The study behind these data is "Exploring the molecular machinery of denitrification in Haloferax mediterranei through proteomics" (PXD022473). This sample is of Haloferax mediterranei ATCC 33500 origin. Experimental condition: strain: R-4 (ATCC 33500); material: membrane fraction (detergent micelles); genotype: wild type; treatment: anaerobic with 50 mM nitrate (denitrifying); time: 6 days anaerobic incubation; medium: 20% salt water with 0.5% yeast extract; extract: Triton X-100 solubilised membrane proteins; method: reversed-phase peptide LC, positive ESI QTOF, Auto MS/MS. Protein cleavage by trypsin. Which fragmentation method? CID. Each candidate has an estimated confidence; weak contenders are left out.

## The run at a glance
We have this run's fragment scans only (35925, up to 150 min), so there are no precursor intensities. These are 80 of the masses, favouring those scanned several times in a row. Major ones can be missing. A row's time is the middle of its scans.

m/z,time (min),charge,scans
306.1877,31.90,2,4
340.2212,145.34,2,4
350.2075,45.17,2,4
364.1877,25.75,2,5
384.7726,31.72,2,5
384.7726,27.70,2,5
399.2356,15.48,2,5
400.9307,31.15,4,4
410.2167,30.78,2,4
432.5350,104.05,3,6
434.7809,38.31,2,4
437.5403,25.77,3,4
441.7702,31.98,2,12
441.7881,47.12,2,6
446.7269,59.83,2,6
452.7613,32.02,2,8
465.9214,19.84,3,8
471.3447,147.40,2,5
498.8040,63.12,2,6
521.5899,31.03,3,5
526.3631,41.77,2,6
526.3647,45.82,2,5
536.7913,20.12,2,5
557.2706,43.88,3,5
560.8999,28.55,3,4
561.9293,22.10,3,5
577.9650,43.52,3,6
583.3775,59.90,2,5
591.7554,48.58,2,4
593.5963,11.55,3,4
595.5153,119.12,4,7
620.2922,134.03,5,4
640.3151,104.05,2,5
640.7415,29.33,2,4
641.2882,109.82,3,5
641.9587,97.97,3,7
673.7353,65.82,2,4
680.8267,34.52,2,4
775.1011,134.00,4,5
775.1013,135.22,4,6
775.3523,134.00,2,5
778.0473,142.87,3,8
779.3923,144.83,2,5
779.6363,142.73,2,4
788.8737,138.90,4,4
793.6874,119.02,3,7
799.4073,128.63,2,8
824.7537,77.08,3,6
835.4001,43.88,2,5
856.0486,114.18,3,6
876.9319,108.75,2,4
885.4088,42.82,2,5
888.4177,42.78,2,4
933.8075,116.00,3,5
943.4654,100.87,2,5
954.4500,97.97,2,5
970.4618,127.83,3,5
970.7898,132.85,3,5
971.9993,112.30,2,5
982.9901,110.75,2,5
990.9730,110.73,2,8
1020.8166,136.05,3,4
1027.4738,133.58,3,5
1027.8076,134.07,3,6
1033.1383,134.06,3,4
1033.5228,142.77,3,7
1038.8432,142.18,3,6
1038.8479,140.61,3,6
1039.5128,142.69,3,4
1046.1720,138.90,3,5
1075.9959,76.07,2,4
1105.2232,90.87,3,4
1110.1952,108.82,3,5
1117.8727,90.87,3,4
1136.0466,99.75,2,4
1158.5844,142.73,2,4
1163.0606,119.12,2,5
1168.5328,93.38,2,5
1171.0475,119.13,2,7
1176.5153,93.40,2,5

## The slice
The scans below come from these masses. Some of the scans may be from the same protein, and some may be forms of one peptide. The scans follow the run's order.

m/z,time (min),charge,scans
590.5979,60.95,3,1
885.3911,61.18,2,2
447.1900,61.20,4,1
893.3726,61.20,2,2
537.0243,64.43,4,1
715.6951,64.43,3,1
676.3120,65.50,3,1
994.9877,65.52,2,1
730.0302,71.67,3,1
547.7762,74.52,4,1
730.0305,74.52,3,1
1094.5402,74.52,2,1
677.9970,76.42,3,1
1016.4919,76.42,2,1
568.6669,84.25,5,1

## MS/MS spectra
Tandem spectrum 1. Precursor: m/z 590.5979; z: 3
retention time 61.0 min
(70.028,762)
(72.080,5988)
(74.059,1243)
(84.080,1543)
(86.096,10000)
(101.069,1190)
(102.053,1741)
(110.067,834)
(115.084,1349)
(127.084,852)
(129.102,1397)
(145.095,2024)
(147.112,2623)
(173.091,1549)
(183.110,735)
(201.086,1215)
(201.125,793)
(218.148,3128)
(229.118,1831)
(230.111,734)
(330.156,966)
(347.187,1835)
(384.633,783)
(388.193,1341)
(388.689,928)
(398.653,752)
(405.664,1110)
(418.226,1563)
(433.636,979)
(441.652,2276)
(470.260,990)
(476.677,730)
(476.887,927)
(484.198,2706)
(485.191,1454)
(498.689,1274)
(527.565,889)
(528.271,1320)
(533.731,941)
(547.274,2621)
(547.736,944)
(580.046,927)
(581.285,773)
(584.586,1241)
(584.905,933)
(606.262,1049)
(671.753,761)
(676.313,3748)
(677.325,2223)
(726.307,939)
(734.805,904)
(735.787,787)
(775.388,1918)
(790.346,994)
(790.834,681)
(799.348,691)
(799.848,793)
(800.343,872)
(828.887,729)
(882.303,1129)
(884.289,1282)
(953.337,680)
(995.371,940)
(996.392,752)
Likeliest peptide: TAEQEADDIVEEAEAK + a sodium ion in place of a proton (+21.982 Da) (site open)
Conf.: probable
Fragment matches:
147.11,y1
74.06,y1^2+
218.15,y2
347.19,y3
418.23,y4
547.27,y5
676.31,y6
775.39,y7
388.19,y7^2+
606.26,y11^2+
799.35,y14^2+
173.09,b2
882.30,b8
995.37,b9
129.10,y1-H2O
201.13,y2-NH3
726.31,y13-NH3^2+
790.35,y14-H2O^2+
790.83,y14-NH3^2+
145.10,a2
584.59,precursor-H2O^3+
201.09,internal AE
229.12,internal DI
72.08,imm V
84.08,imm K-NH3
86.10,imm L/I
101.07,imm Q
102.05,imm E
799.85,y14^2+ isotope
800.34,y14^2+ 2nd isotope

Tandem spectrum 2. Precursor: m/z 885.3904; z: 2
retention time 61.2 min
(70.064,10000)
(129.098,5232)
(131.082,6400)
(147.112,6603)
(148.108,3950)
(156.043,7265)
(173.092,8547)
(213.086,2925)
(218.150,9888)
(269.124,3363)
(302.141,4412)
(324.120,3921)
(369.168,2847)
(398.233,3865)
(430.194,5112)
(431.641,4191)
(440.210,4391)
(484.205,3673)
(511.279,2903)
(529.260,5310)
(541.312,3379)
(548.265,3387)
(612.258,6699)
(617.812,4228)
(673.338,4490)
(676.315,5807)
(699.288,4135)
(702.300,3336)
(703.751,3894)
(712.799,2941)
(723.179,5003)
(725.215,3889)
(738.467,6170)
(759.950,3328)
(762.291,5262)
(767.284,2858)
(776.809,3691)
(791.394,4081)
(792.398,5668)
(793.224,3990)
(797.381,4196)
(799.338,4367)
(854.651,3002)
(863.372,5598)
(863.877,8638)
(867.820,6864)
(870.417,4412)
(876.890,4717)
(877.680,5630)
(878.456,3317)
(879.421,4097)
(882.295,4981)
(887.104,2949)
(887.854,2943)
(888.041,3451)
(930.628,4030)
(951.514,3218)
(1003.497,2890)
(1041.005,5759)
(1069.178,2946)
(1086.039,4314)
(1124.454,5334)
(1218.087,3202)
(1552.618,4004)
Likeliest peptide: TAEQEADDIVEEAEAK plus a sodium ion in place of a proton (+21.982 Da), site not determined
Conf.: uncertain
Fragment matches:
147.11,y1
218.15,y2
676.32,y6
1003.50,y9
799.34,y14^2+
173.09,b2
324.12,b3
767.28,b7
882.30,b8
1552.62,b14
529.26,y5-H2O
876.89,precursor-NH3^2+

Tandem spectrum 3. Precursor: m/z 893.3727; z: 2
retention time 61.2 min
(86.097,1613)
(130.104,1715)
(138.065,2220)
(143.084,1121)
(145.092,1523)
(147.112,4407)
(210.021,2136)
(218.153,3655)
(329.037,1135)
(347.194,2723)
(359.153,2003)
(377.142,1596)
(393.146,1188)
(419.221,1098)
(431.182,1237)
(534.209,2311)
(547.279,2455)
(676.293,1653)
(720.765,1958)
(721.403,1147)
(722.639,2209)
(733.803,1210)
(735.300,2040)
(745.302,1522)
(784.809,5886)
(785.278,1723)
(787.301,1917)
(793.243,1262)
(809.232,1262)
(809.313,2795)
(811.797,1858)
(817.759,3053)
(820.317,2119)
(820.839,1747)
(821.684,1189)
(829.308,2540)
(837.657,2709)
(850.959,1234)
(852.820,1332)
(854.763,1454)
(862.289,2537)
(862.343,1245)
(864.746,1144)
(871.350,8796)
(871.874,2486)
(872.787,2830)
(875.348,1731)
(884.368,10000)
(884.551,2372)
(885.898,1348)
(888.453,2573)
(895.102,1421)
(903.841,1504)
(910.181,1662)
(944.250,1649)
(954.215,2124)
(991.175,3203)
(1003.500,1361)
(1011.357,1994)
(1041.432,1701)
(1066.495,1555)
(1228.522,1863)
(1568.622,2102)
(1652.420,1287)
Likeliest peptide: no peptide assigned

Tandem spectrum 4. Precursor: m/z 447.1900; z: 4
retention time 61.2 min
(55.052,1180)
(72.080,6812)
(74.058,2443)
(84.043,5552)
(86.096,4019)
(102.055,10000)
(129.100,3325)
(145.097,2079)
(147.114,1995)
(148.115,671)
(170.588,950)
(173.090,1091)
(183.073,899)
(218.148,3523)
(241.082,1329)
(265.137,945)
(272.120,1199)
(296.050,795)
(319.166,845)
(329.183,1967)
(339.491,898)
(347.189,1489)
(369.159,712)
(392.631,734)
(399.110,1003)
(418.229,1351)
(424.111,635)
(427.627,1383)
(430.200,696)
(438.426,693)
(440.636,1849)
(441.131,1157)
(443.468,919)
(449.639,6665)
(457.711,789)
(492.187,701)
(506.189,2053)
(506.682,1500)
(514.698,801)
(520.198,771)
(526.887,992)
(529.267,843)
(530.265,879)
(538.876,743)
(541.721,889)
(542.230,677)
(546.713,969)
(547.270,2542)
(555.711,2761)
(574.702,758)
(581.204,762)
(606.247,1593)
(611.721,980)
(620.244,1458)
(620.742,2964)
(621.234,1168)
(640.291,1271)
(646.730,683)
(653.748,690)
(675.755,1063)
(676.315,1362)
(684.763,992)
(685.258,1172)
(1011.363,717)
Relative to scan 1, this peptide measures about 15.96 Da heavier. The peaks in common include that scan's b2, y1, y2, y3, y4, y5 and y6.
Likeliest peptide: TAEQEADDIVEEAEAK with a calcium ion in place of two protons (+37.947 Da) (unlocalised)
Conf.: probable
Fragment matches:
147.11,y1
218.15,y2
347.19,y3
418.23,y4
547.27,y5
676.32,y6
173.09,b2
430.20,b4
1011.36,b9
129.10,y1-H2O
329.18,y3-H2O
529.27,y5-H2O
265.14,y5-H2O^2+
145.10,a2
72.08,imm V
84.04,imm E-H2O
86.10,imm L/I
102.06,imm E

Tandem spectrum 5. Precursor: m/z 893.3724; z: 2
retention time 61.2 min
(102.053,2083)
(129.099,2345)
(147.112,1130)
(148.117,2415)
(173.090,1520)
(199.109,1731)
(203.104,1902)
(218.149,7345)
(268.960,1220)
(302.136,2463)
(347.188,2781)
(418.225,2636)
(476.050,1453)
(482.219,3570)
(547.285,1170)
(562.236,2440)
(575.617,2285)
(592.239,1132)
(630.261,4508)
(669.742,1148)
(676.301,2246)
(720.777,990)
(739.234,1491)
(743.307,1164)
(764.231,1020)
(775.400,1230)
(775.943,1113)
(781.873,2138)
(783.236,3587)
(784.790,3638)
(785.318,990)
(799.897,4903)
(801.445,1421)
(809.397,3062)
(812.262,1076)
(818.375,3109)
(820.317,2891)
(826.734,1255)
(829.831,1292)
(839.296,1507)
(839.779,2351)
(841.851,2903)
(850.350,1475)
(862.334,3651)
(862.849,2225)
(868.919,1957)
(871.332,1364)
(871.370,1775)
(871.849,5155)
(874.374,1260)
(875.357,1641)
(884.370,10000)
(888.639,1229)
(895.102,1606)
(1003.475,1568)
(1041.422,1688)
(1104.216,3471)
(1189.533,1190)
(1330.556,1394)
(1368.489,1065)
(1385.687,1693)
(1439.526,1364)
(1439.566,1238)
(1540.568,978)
Same neutral mass as scan 4, in a different charge state and at about the same time. A modification may sit on another residue here, which would move the fragments between the two sites. Shared peaks include scan 4's b2, y1, y2, y3, y4 and y6.
Likeliest peptide: TAEQEADDIVEEAEAK plus a calcium ion in place of two protons (+37.947 Da), site not determined
Conf.: probable
Fragment matches:
147.11,y1
218.15,y2
347.19,y3
418.23,y4
676.30,y6
1003.48,y9
173.09,b2
302.14,b3
630.26,b6
783.24,b7
1368.49,b12
1439.57,b13
129.10,y1-H2O
884.37,precursor-H2O^2+
102.05,imm E

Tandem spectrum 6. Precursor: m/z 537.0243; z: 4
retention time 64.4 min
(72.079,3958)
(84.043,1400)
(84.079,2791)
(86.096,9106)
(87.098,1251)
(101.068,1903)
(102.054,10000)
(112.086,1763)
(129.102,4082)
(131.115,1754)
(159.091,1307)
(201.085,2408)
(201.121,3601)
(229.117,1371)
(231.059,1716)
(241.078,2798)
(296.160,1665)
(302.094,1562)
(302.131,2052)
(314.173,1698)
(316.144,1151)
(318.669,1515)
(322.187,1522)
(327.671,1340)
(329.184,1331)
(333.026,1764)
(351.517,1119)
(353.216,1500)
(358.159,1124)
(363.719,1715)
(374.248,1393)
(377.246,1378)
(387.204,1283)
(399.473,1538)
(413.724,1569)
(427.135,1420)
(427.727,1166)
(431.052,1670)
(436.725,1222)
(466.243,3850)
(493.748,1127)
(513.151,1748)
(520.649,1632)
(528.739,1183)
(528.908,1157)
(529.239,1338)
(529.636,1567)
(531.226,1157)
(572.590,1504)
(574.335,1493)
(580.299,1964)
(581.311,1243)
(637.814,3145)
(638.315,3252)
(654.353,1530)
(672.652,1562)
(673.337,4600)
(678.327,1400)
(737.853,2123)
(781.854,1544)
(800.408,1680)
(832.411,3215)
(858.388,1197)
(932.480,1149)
Likeliest peptide: IKTAEQEADDIVEEAEAKR
Conf.: probable
Fragment matches:
374.25,y3
574.34,y5
832.41,y7
466.24,y8^2+
580.30,y10^2+
387.20,y10^3+
637.81,y11^2+
673.34,y12^2+
737.85,y13^2+
800.41,b7
493.75,b9^2+
654.35,b6-NH3
327.67,b6-NH3^2+
302.13,internal TAE
358.16,internal VEE
72.08,imm V
84.04,imm E-H2O
86.10,imm L/I
102.05,imm E
112.09,imm R-NH3
87.10,imm L/I isotope
638.32,y11^2+ isotope

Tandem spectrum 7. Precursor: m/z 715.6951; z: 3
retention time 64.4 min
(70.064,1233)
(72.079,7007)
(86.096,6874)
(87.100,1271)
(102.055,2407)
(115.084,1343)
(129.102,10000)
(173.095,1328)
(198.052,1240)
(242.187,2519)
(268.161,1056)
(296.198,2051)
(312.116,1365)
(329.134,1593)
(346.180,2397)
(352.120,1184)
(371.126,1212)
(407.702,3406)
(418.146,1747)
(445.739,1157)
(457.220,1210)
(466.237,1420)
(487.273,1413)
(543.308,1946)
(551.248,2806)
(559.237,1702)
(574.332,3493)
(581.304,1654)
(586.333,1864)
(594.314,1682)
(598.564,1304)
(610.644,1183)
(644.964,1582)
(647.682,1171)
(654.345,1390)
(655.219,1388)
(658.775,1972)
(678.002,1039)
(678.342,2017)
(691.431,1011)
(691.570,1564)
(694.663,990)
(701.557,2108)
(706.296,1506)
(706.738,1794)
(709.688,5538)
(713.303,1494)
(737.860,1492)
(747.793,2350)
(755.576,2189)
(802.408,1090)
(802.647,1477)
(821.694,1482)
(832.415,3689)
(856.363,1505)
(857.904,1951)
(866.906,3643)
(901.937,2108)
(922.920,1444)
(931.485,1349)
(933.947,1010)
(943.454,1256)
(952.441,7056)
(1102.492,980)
The same neutral mass as scan 6, at another charge and at about the same time. Shared peaks include scan 6's y5, y7, y8^2+ and y13^2+.
Likeliest peptide: IKTAEQEADDIVEEAEAKR
Conf.: probable
Fragment matches:
574.33,y5
832.42,y7
931.49,y8
466.24,y8^2+
737.86,y13^2+
901.94,y16^2+
952.44,y17^2+
678.00,y18^3+
242.19,b2
543.31,b5
551.25,b10^2+
407.70,y7-H2O^2+
857.90,y15-NH3^2+
943.45,y17-H2O^2+
654.35,b6-NH3
709.69,precursor-H2O^3+
72.08,imm V
86.10,imm L/I
102.06,imm E
87.10,imm L/I isotope
678.34,y18^3+ isotope

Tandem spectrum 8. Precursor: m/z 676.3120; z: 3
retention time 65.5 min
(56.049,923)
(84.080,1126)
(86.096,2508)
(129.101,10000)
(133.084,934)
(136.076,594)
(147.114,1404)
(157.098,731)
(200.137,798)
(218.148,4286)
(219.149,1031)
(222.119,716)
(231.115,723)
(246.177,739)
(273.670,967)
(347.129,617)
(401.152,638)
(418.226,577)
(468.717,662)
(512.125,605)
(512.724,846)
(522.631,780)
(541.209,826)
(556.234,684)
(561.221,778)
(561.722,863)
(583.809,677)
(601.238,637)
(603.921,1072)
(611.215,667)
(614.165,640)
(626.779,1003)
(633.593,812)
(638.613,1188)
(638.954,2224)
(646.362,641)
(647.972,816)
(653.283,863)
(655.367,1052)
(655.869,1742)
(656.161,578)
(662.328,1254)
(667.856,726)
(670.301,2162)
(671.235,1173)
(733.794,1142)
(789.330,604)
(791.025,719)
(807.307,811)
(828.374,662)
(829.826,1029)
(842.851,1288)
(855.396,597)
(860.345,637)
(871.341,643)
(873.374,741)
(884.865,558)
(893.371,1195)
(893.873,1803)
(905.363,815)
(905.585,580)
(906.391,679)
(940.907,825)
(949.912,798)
Likeliest peptide: IKTAEQEADDIVEEAEAK + a calcium ion in place of two protons (+37.947 Da) (site open)
Conf.: outside chance
Fragment matches:
147.11,y1
218.15,y2
418.23,y4
842.85,y15^2+
893.37,y16^2+
638.61,y17^3+
512.72,b9^2+
626.78,b11^2+
940.91,b17^2+
129.10,y1-H2O
733.79,y13-H2O^2+
884.87,y16-NH3^2+
561.22,b10-H2O^2+
561.72,b10-NH3^2+
670.30,precursor-H2O^3+
84.08,imm K-NH3
86.10,imm L/I
638.95,y17^3+ isotope
893.87,y16^2+ isotope

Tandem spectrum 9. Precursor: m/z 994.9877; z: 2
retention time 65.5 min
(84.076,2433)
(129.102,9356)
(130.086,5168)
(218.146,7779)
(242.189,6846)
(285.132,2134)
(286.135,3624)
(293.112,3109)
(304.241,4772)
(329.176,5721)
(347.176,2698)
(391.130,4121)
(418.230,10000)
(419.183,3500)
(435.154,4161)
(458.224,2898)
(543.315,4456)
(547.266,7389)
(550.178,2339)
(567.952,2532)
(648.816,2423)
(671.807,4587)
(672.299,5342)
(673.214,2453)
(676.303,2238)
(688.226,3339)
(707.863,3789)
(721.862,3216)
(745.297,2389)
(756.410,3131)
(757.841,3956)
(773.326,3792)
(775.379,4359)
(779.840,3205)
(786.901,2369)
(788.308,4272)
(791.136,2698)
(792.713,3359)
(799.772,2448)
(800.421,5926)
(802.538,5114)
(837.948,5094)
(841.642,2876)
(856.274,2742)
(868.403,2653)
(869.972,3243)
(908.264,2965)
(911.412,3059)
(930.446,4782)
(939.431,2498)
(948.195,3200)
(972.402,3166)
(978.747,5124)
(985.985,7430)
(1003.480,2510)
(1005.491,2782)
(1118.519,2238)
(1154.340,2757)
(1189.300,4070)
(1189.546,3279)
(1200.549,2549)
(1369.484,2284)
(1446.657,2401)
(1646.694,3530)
Relative to scan 7, this peptide measures about 156.10 Da lighter. Shared peaks include that scan's b2 and b5. Moved by the same mass: that scan's y5 to 418.23 (y4 here), y7 to 676.30 (y6 here), y8 to 775.38 (y7 here).
Likeliest peptide: IKTAEQEADDIVEEAEAK
Conf.: secure
Fragment matches:
218.15,y2
418.23,y4
547.27,y5
676.30,y6
775.38,y7
1003.48,y9
1118.52,y10
1189.55,y11
1446.66,y13
242.19,b2
543.32,b5
800.42,b7
721.86,b13^2+
129.10,y1-H2O
130.09,y1-NH3
329.18,y3-H2O
779.84,y14-NH3^2+
648.82,b12-NH3^2+
985.99,precursor-H2O^2+

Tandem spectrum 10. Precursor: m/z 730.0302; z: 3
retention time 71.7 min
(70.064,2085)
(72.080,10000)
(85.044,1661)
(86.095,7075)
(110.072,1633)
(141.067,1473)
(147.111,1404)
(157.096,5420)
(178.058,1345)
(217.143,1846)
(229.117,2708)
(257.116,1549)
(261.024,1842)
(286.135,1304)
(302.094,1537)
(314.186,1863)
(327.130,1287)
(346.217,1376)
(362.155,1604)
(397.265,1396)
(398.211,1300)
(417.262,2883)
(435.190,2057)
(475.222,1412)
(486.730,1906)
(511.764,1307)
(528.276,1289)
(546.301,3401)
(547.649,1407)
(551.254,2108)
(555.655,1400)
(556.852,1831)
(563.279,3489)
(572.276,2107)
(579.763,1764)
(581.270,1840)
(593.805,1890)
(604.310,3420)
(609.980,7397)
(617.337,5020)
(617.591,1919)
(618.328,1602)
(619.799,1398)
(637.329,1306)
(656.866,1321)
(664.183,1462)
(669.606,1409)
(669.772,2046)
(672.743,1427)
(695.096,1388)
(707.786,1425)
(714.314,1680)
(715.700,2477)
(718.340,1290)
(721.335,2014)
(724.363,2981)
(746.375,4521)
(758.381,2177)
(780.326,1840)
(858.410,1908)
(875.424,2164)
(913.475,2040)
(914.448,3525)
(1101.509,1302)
Likeliest peptide: IKTAEQEADDIVEEAEAK[+43.0058]R
Conf.: uncertain
Fragment matches:
346.22,y2
417.26,y3
546.30,y4
617.34,y5
746.38,y6
875.42,y7
1101.51,b10
551.25,b10^2+
858.41,y7-NH3
724.36,precursor-NH3^3+
72.08,imm V
86.10,imm L/I

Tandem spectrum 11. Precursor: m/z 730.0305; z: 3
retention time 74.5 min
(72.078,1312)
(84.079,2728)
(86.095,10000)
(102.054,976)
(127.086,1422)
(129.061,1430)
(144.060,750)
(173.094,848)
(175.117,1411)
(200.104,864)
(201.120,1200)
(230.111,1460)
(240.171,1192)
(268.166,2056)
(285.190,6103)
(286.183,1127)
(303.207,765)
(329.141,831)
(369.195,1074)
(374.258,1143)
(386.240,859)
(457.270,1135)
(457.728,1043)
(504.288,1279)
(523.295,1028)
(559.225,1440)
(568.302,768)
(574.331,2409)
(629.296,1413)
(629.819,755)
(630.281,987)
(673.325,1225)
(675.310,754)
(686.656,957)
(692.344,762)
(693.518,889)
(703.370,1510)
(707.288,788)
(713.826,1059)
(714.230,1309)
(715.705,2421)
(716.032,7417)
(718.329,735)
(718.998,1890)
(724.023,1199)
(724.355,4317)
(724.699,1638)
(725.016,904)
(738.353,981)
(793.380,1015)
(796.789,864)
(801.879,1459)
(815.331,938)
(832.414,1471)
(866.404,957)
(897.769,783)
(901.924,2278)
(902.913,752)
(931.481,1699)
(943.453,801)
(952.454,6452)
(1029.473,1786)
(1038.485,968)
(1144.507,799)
Likeliest peptide: [+43.0058]-IKTAEQEADDIVEEAEAKR
Conf.: uncertain
Not ruled out: IK[+43.0058]TAEQEADDIVEEAEAKR - uncertain
The peaks do not settle the modification site.
Fragment matches for the leading candidate:
175.12,y1
374.26,y3
574.33,y5
703.37,y6
832.41,y7
931.48,y8
673.33,y12^2+
801.88,y14^2+
866.40,y15^2+
901.92,y16^2+
952.45,y17^2+
285.19,b2
386.24,b3
457.27,b4
457.73,b8^2+
1029.47,b9
1144.51,b10
629.30,b11^2+
943.45,b17^2+
286.18,y2-NH3
793.38,y14-NH3^2+
268.17,b2-NH3
568.30,b5-H2O
724.02,precursor-H2O^3+
724.36,precursor-NH3^3+
84.08,imm K-NH3
86.10,imm L/I
102.05,imm E

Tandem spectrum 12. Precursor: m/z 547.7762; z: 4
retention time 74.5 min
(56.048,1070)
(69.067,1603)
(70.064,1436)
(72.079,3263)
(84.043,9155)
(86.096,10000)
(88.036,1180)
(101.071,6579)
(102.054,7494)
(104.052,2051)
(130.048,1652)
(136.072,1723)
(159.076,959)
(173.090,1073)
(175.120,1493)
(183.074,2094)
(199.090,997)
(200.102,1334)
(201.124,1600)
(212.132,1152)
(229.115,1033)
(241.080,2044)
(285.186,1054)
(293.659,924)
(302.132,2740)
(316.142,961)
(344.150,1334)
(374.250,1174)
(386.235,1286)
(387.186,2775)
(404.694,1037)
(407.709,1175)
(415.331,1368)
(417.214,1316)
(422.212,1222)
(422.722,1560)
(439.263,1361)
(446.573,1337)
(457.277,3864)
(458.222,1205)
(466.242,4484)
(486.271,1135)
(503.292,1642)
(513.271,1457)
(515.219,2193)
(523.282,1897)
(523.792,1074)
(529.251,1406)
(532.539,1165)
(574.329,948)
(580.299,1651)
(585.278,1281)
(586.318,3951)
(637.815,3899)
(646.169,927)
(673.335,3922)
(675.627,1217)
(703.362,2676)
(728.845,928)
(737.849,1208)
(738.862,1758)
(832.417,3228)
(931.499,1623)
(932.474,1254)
Against scan 6, this peptide measures about 43.01 Da heavier. The peaks in common include scan 6's y3, y5, y7, y8^2+, y10^2+, y11^2+, y12^2+ and y13^2+.
Likeliest peptide: [+43.0058]-IKTAEQEADDIVEEAEAKR
Conf.: probable
Fragment matches:
175.12,y1
374.25,y3
503.29,y4
574.33,y5
703.36,y6
832.42,y7
931.50,y8
466.24,y8^2+
580.30,y10^2+
637.82,y11^2+
673.34,y12^2+
737.85,y13^2+
386.24,b3
457.28,b4
586.32,b5
293.66,b5^2+
422.21,b7^2+
486.27,y4-NH3
407.71,y7-H2O^2+
728.85,y13-H2O^2+
439.26,b4-H2O
173.09,internal TA
302.13,internal TAE
72.08,imm V
84.04,imm E-H2O
86.10,imm L/I
101.07,imm Q
102.05,imm E

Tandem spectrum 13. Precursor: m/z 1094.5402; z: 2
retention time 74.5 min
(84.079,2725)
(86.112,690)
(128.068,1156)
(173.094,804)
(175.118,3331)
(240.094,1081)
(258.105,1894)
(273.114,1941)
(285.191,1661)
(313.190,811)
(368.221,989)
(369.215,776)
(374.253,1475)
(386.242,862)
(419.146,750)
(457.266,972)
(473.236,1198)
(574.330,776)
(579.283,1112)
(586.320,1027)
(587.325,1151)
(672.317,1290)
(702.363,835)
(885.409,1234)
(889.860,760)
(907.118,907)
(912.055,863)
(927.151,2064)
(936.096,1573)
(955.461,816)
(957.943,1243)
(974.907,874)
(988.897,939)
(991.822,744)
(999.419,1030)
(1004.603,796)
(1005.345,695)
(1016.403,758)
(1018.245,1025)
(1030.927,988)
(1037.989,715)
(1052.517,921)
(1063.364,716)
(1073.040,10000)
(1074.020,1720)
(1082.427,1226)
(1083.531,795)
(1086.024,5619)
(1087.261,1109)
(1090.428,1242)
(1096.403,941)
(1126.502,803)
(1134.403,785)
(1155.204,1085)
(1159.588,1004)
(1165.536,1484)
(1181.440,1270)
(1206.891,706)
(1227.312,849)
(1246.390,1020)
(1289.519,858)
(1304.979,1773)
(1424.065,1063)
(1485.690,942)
Likeliest peptide: IK[+43.0058]TAEQEADDIVEEAEAKR
Conf.: outside chance
Not ruled out: [+43.0058]-IKTAEQEADDIVEEAEAKR - outside chance
The peaks do not settle the modification site.
Fragment matches for the leading candidate:
175.12,y1
374.25,y3
574.33,y5
1159.59,y10
1037.99,y18^2+
285.19,b2
386.24,b3
586.32,b5
1485.69,b13
369.22,b3-NH3
1126.50,b10-H2O
1086.02,precursor-NH3^2+
473.24,internal K[+43.0058]TAE
84.08,imm K-NH3

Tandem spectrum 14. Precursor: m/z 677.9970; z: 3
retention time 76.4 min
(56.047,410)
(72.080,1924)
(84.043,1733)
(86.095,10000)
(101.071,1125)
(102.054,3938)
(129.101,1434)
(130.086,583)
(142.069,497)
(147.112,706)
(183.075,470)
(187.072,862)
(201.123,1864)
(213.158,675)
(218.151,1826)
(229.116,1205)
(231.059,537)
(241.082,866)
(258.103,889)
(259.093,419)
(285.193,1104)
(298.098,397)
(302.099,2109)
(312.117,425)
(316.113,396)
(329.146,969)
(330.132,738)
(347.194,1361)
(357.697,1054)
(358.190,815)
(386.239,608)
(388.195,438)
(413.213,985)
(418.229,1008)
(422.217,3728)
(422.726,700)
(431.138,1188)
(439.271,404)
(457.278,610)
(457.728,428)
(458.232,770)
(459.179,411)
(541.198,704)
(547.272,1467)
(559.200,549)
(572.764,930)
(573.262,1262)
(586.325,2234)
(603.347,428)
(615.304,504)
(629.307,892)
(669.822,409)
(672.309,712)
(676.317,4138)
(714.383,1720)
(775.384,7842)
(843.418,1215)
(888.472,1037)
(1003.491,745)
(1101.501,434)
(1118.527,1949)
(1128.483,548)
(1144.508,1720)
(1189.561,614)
Compared with scan 9, the neutral mass is about 43.01 Da heavier. Shared peaks include scan 9's y2, y4, y5, y6, y7, y9, y10 and y11. Moved by the same mass: that scan's b2 to 285.19, b5 to 586.33, b7 to 843.42.
Likeliest peptide: [+43.0058]-IKTAEQEADDIVEEAEAK
Conf.: favoured
Fragment matches:
147.11,y1
218.15,y2
347.19,y3
418.23,y4
547.27,y5
676.32,y6
775.38,y7
388.20,y7^2+
888.47,y8
1003.49,y9
1118.53,y10
1189.56,y11
285.19,b2
386.24,b3
457.28,b4
586.33,b5
714.38,b6
357.70,b6^2+
843.42,b7
422.22,b7^2+
457.73,b8^2+
1144.51,b10
572.76,b10^2+
629.31,b11^2+
130.09,y1-NH3
201.12,y2-NH3
1101.50,y10-NH3
439.27,b4-H2O
413.21,b7-H2O^2+
669.82,b12-H2O^2+
129.10,a1
672.31,precursor-NH3^3+
187.07,internal AD
241.08,internal EE-H2O
259.09,internal EE
302.10,internal ADD
312.12,internal EEA-H2O
316.11,internal EAD
329.15,internal AEQ
330.13,internal EEA
431.14,internal EADD
72.08,imm V
84.04,imm E-H2O
86.10,imm L/I
101.07,imm Q
102.05,imm E
573.26,b10^2+ isotope

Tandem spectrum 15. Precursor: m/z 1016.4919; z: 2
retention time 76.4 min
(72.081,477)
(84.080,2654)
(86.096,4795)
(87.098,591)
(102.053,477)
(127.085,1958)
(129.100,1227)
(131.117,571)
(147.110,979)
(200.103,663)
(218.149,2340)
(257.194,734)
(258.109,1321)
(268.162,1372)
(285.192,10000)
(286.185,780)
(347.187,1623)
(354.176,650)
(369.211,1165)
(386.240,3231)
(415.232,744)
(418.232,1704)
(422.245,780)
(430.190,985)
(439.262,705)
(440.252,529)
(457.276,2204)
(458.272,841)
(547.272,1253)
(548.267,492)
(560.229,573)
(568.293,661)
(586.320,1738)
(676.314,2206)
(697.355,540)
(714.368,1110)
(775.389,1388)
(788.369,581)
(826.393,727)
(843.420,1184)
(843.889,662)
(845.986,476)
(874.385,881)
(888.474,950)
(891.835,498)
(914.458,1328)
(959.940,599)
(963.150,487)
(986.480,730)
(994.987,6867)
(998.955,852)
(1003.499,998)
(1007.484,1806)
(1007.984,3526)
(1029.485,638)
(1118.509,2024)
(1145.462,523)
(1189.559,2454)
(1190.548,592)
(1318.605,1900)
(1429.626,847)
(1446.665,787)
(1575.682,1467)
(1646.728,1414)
Compared with scan 9, the neutral mass is about 43.01 Da heavier. Shared peaks include scan 9's y4, y5, y6, y7, y9, y10, y11 and y13. Shifted by that mass: that scan's b2 to 285.19, b5 to 586.32, b7 to 843.42.
Likeliest peptide: IK[+43.0058]TAEQEADDIVEEAEAK
Conf.: favoured
Not ruled out: [+43.0058]-IKTAEQEADDIVEEAEAK - outside chance
The peaks do not settle the modification site.
Fragment matches for the leading candidate:
147.11,y1
218.15,y2
347.19,y3
418.23,y4
547.27,y5
676.31,y6
775.39,y7
888.47,y8
1003.50,y9
1118.51,y10
1189.56,y11
1318.61,y12
1446.67,y13
1575.68,y14
788.37,y14^2+
1646.73,y15
874.39,y16^2+
959.94,y17^2+
285.19,b2
386.24,b3
457.28,b4
586.32,b5
714.37,b6
843.42,b7
914.46,b8
1029.49,b9
986.48,y9-NH3
1429.63,y13-NH3
268.16,b2-NH3
369.21,b3-NH3
439.26,b4-H2O
440.25,b4-NH3
697.36,b6-NH3
826.39,b7-NH3
257.19,a2
1007.48,precursor-H2O^2+
1007.98,precursor-NH3^2+
258.11,internal EQ
430.19,internal TAEQ
72.08,imm V
84.08,imm K-NH3
86.10,imm L/I
87.10,imm L/I isotope

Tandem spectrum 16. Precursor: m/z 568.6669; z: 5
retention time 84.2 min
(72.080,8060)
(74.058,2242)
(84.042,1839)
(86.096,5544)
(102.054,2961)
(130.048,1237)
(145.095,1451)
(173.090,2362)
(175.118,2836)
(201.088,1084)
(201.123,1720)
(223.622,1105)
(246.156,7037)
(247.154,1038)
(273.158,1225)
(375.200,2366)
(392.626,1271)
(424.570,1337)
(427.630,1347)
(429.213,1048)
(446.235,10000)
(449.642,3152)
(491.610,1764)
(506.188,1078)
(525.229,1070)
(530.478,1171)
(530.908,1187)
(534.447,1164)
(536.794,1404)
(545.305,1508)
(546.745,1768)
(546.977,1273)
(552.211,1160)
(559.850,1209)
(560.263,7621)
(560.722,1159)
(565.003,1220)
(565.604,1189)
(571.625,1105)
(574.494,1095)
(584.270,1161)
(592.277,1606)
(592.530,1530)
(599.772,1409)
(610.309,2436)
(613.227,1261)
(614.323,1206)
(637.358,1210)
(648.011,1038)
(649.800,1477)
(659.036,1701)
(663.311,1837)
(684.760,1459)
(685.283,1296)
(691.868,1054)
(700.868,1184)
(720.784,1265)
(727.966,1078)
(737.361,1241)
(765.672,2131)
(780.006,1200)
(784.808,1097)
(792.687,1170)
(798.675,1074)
Likeliest peptide: TAEQEADDIVEEAEAKREELVAEAR and a potassium ion in place of a proton (+37.956 Da), position not fixed by the fragments
Conf.: probable
Fragment matches:
175.12,y1
246.16,y2
375.20,y3
446.24,y4
223.62,y4^2+
545.31,y5
273.16,y5^2+
536.79,y9^2+
424.57,y11^3+
700.87,y12^2+
610.31,y16^3+
648.01,y17^3+
173.09,b2
727.97,b19^3+
765.67,b20^3+
429.21,y4-NH3
691.87,y12-H2O^2+
145.10,a2
201.09,internal EA
72.08,imm V
74.06,imm T
86.10,imm L/I
102.05,imm E

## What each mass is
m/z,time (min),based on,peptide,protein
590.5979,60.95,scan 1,TAEQEADDIVEEAEAK with a sodium ion in place of a proton (+21.982 Da); the site is not settled,atpH
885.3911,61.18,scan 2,TAEQEADDIVEEAEAK with a sodium ion in place of a proton (+21.982 Da); the site is not settled (only a guess),"atpH, if the peptide is right"
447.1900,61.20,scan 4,"TAEQEADDIVEEAEAK plus a calcium ion in place of two protons (+37.947 Da), site not determined",atpH
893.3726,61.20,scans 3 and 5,TAEQEADDIVEEAEAK with a calcium ion in place of two protons (+37.947 Da) (unlocalised),atpH
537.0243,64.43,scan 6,IKTAEQEADDIVEEAEAKR,atpH
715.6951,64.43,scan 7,IKTAEQEADDIVEEAEAKR,atpH
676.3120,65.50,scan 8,IKTAEQEADDIVEEAEAK with a calcium ion in place of two protons (+37.947 Da); the site is not settled (only a guess),"atpH, if the peptide is right"
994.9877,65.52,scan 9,IKTAEQEADDIVEEAEAK,atpH
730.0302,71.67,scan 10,IKTAEQEADDIVEEAEAK[+43.0058]R (only a guess),"atpH, if the peptide is right"
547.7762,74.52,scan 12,[+43.0058]-IKTAEQEADDIVEEAEAKR,atpH
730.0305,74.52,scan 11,[+43.0058]-IKTAEQEADDIVEEAEAKR (only a guess),"atpH, if the peptide is right"
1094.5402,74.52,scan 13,IK[+43.0058]TAEQEADDIVEEAEAKR (only a guess),"atpH, if the peptide is right"
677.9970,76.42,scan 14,[+43.0058]-IKTAEQEADDIVEEAEAK (uncertain),"atpH, if the peptide is right"
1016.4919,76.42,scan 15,IK[+43.0058]TAEQEADDIVEEAEAK (site uncertain),atpH
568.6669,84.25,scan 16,"TAEQEADDIVEEAEAKREELVAEAR, carrying a potassium ion in place of a proton (+37.956 Da) at an undetermined site",atpH

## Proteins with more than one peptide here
- Scans 1, 4, 5, 6, 7, 9, 12, 15 and 16: 4 peptides of ATP synthase subunit H (atpH, I3R1C5). These scans cover residues 10-36 of its 110 residues. Scans 2, 8, 10, 11, 13 and 14 may belong here too.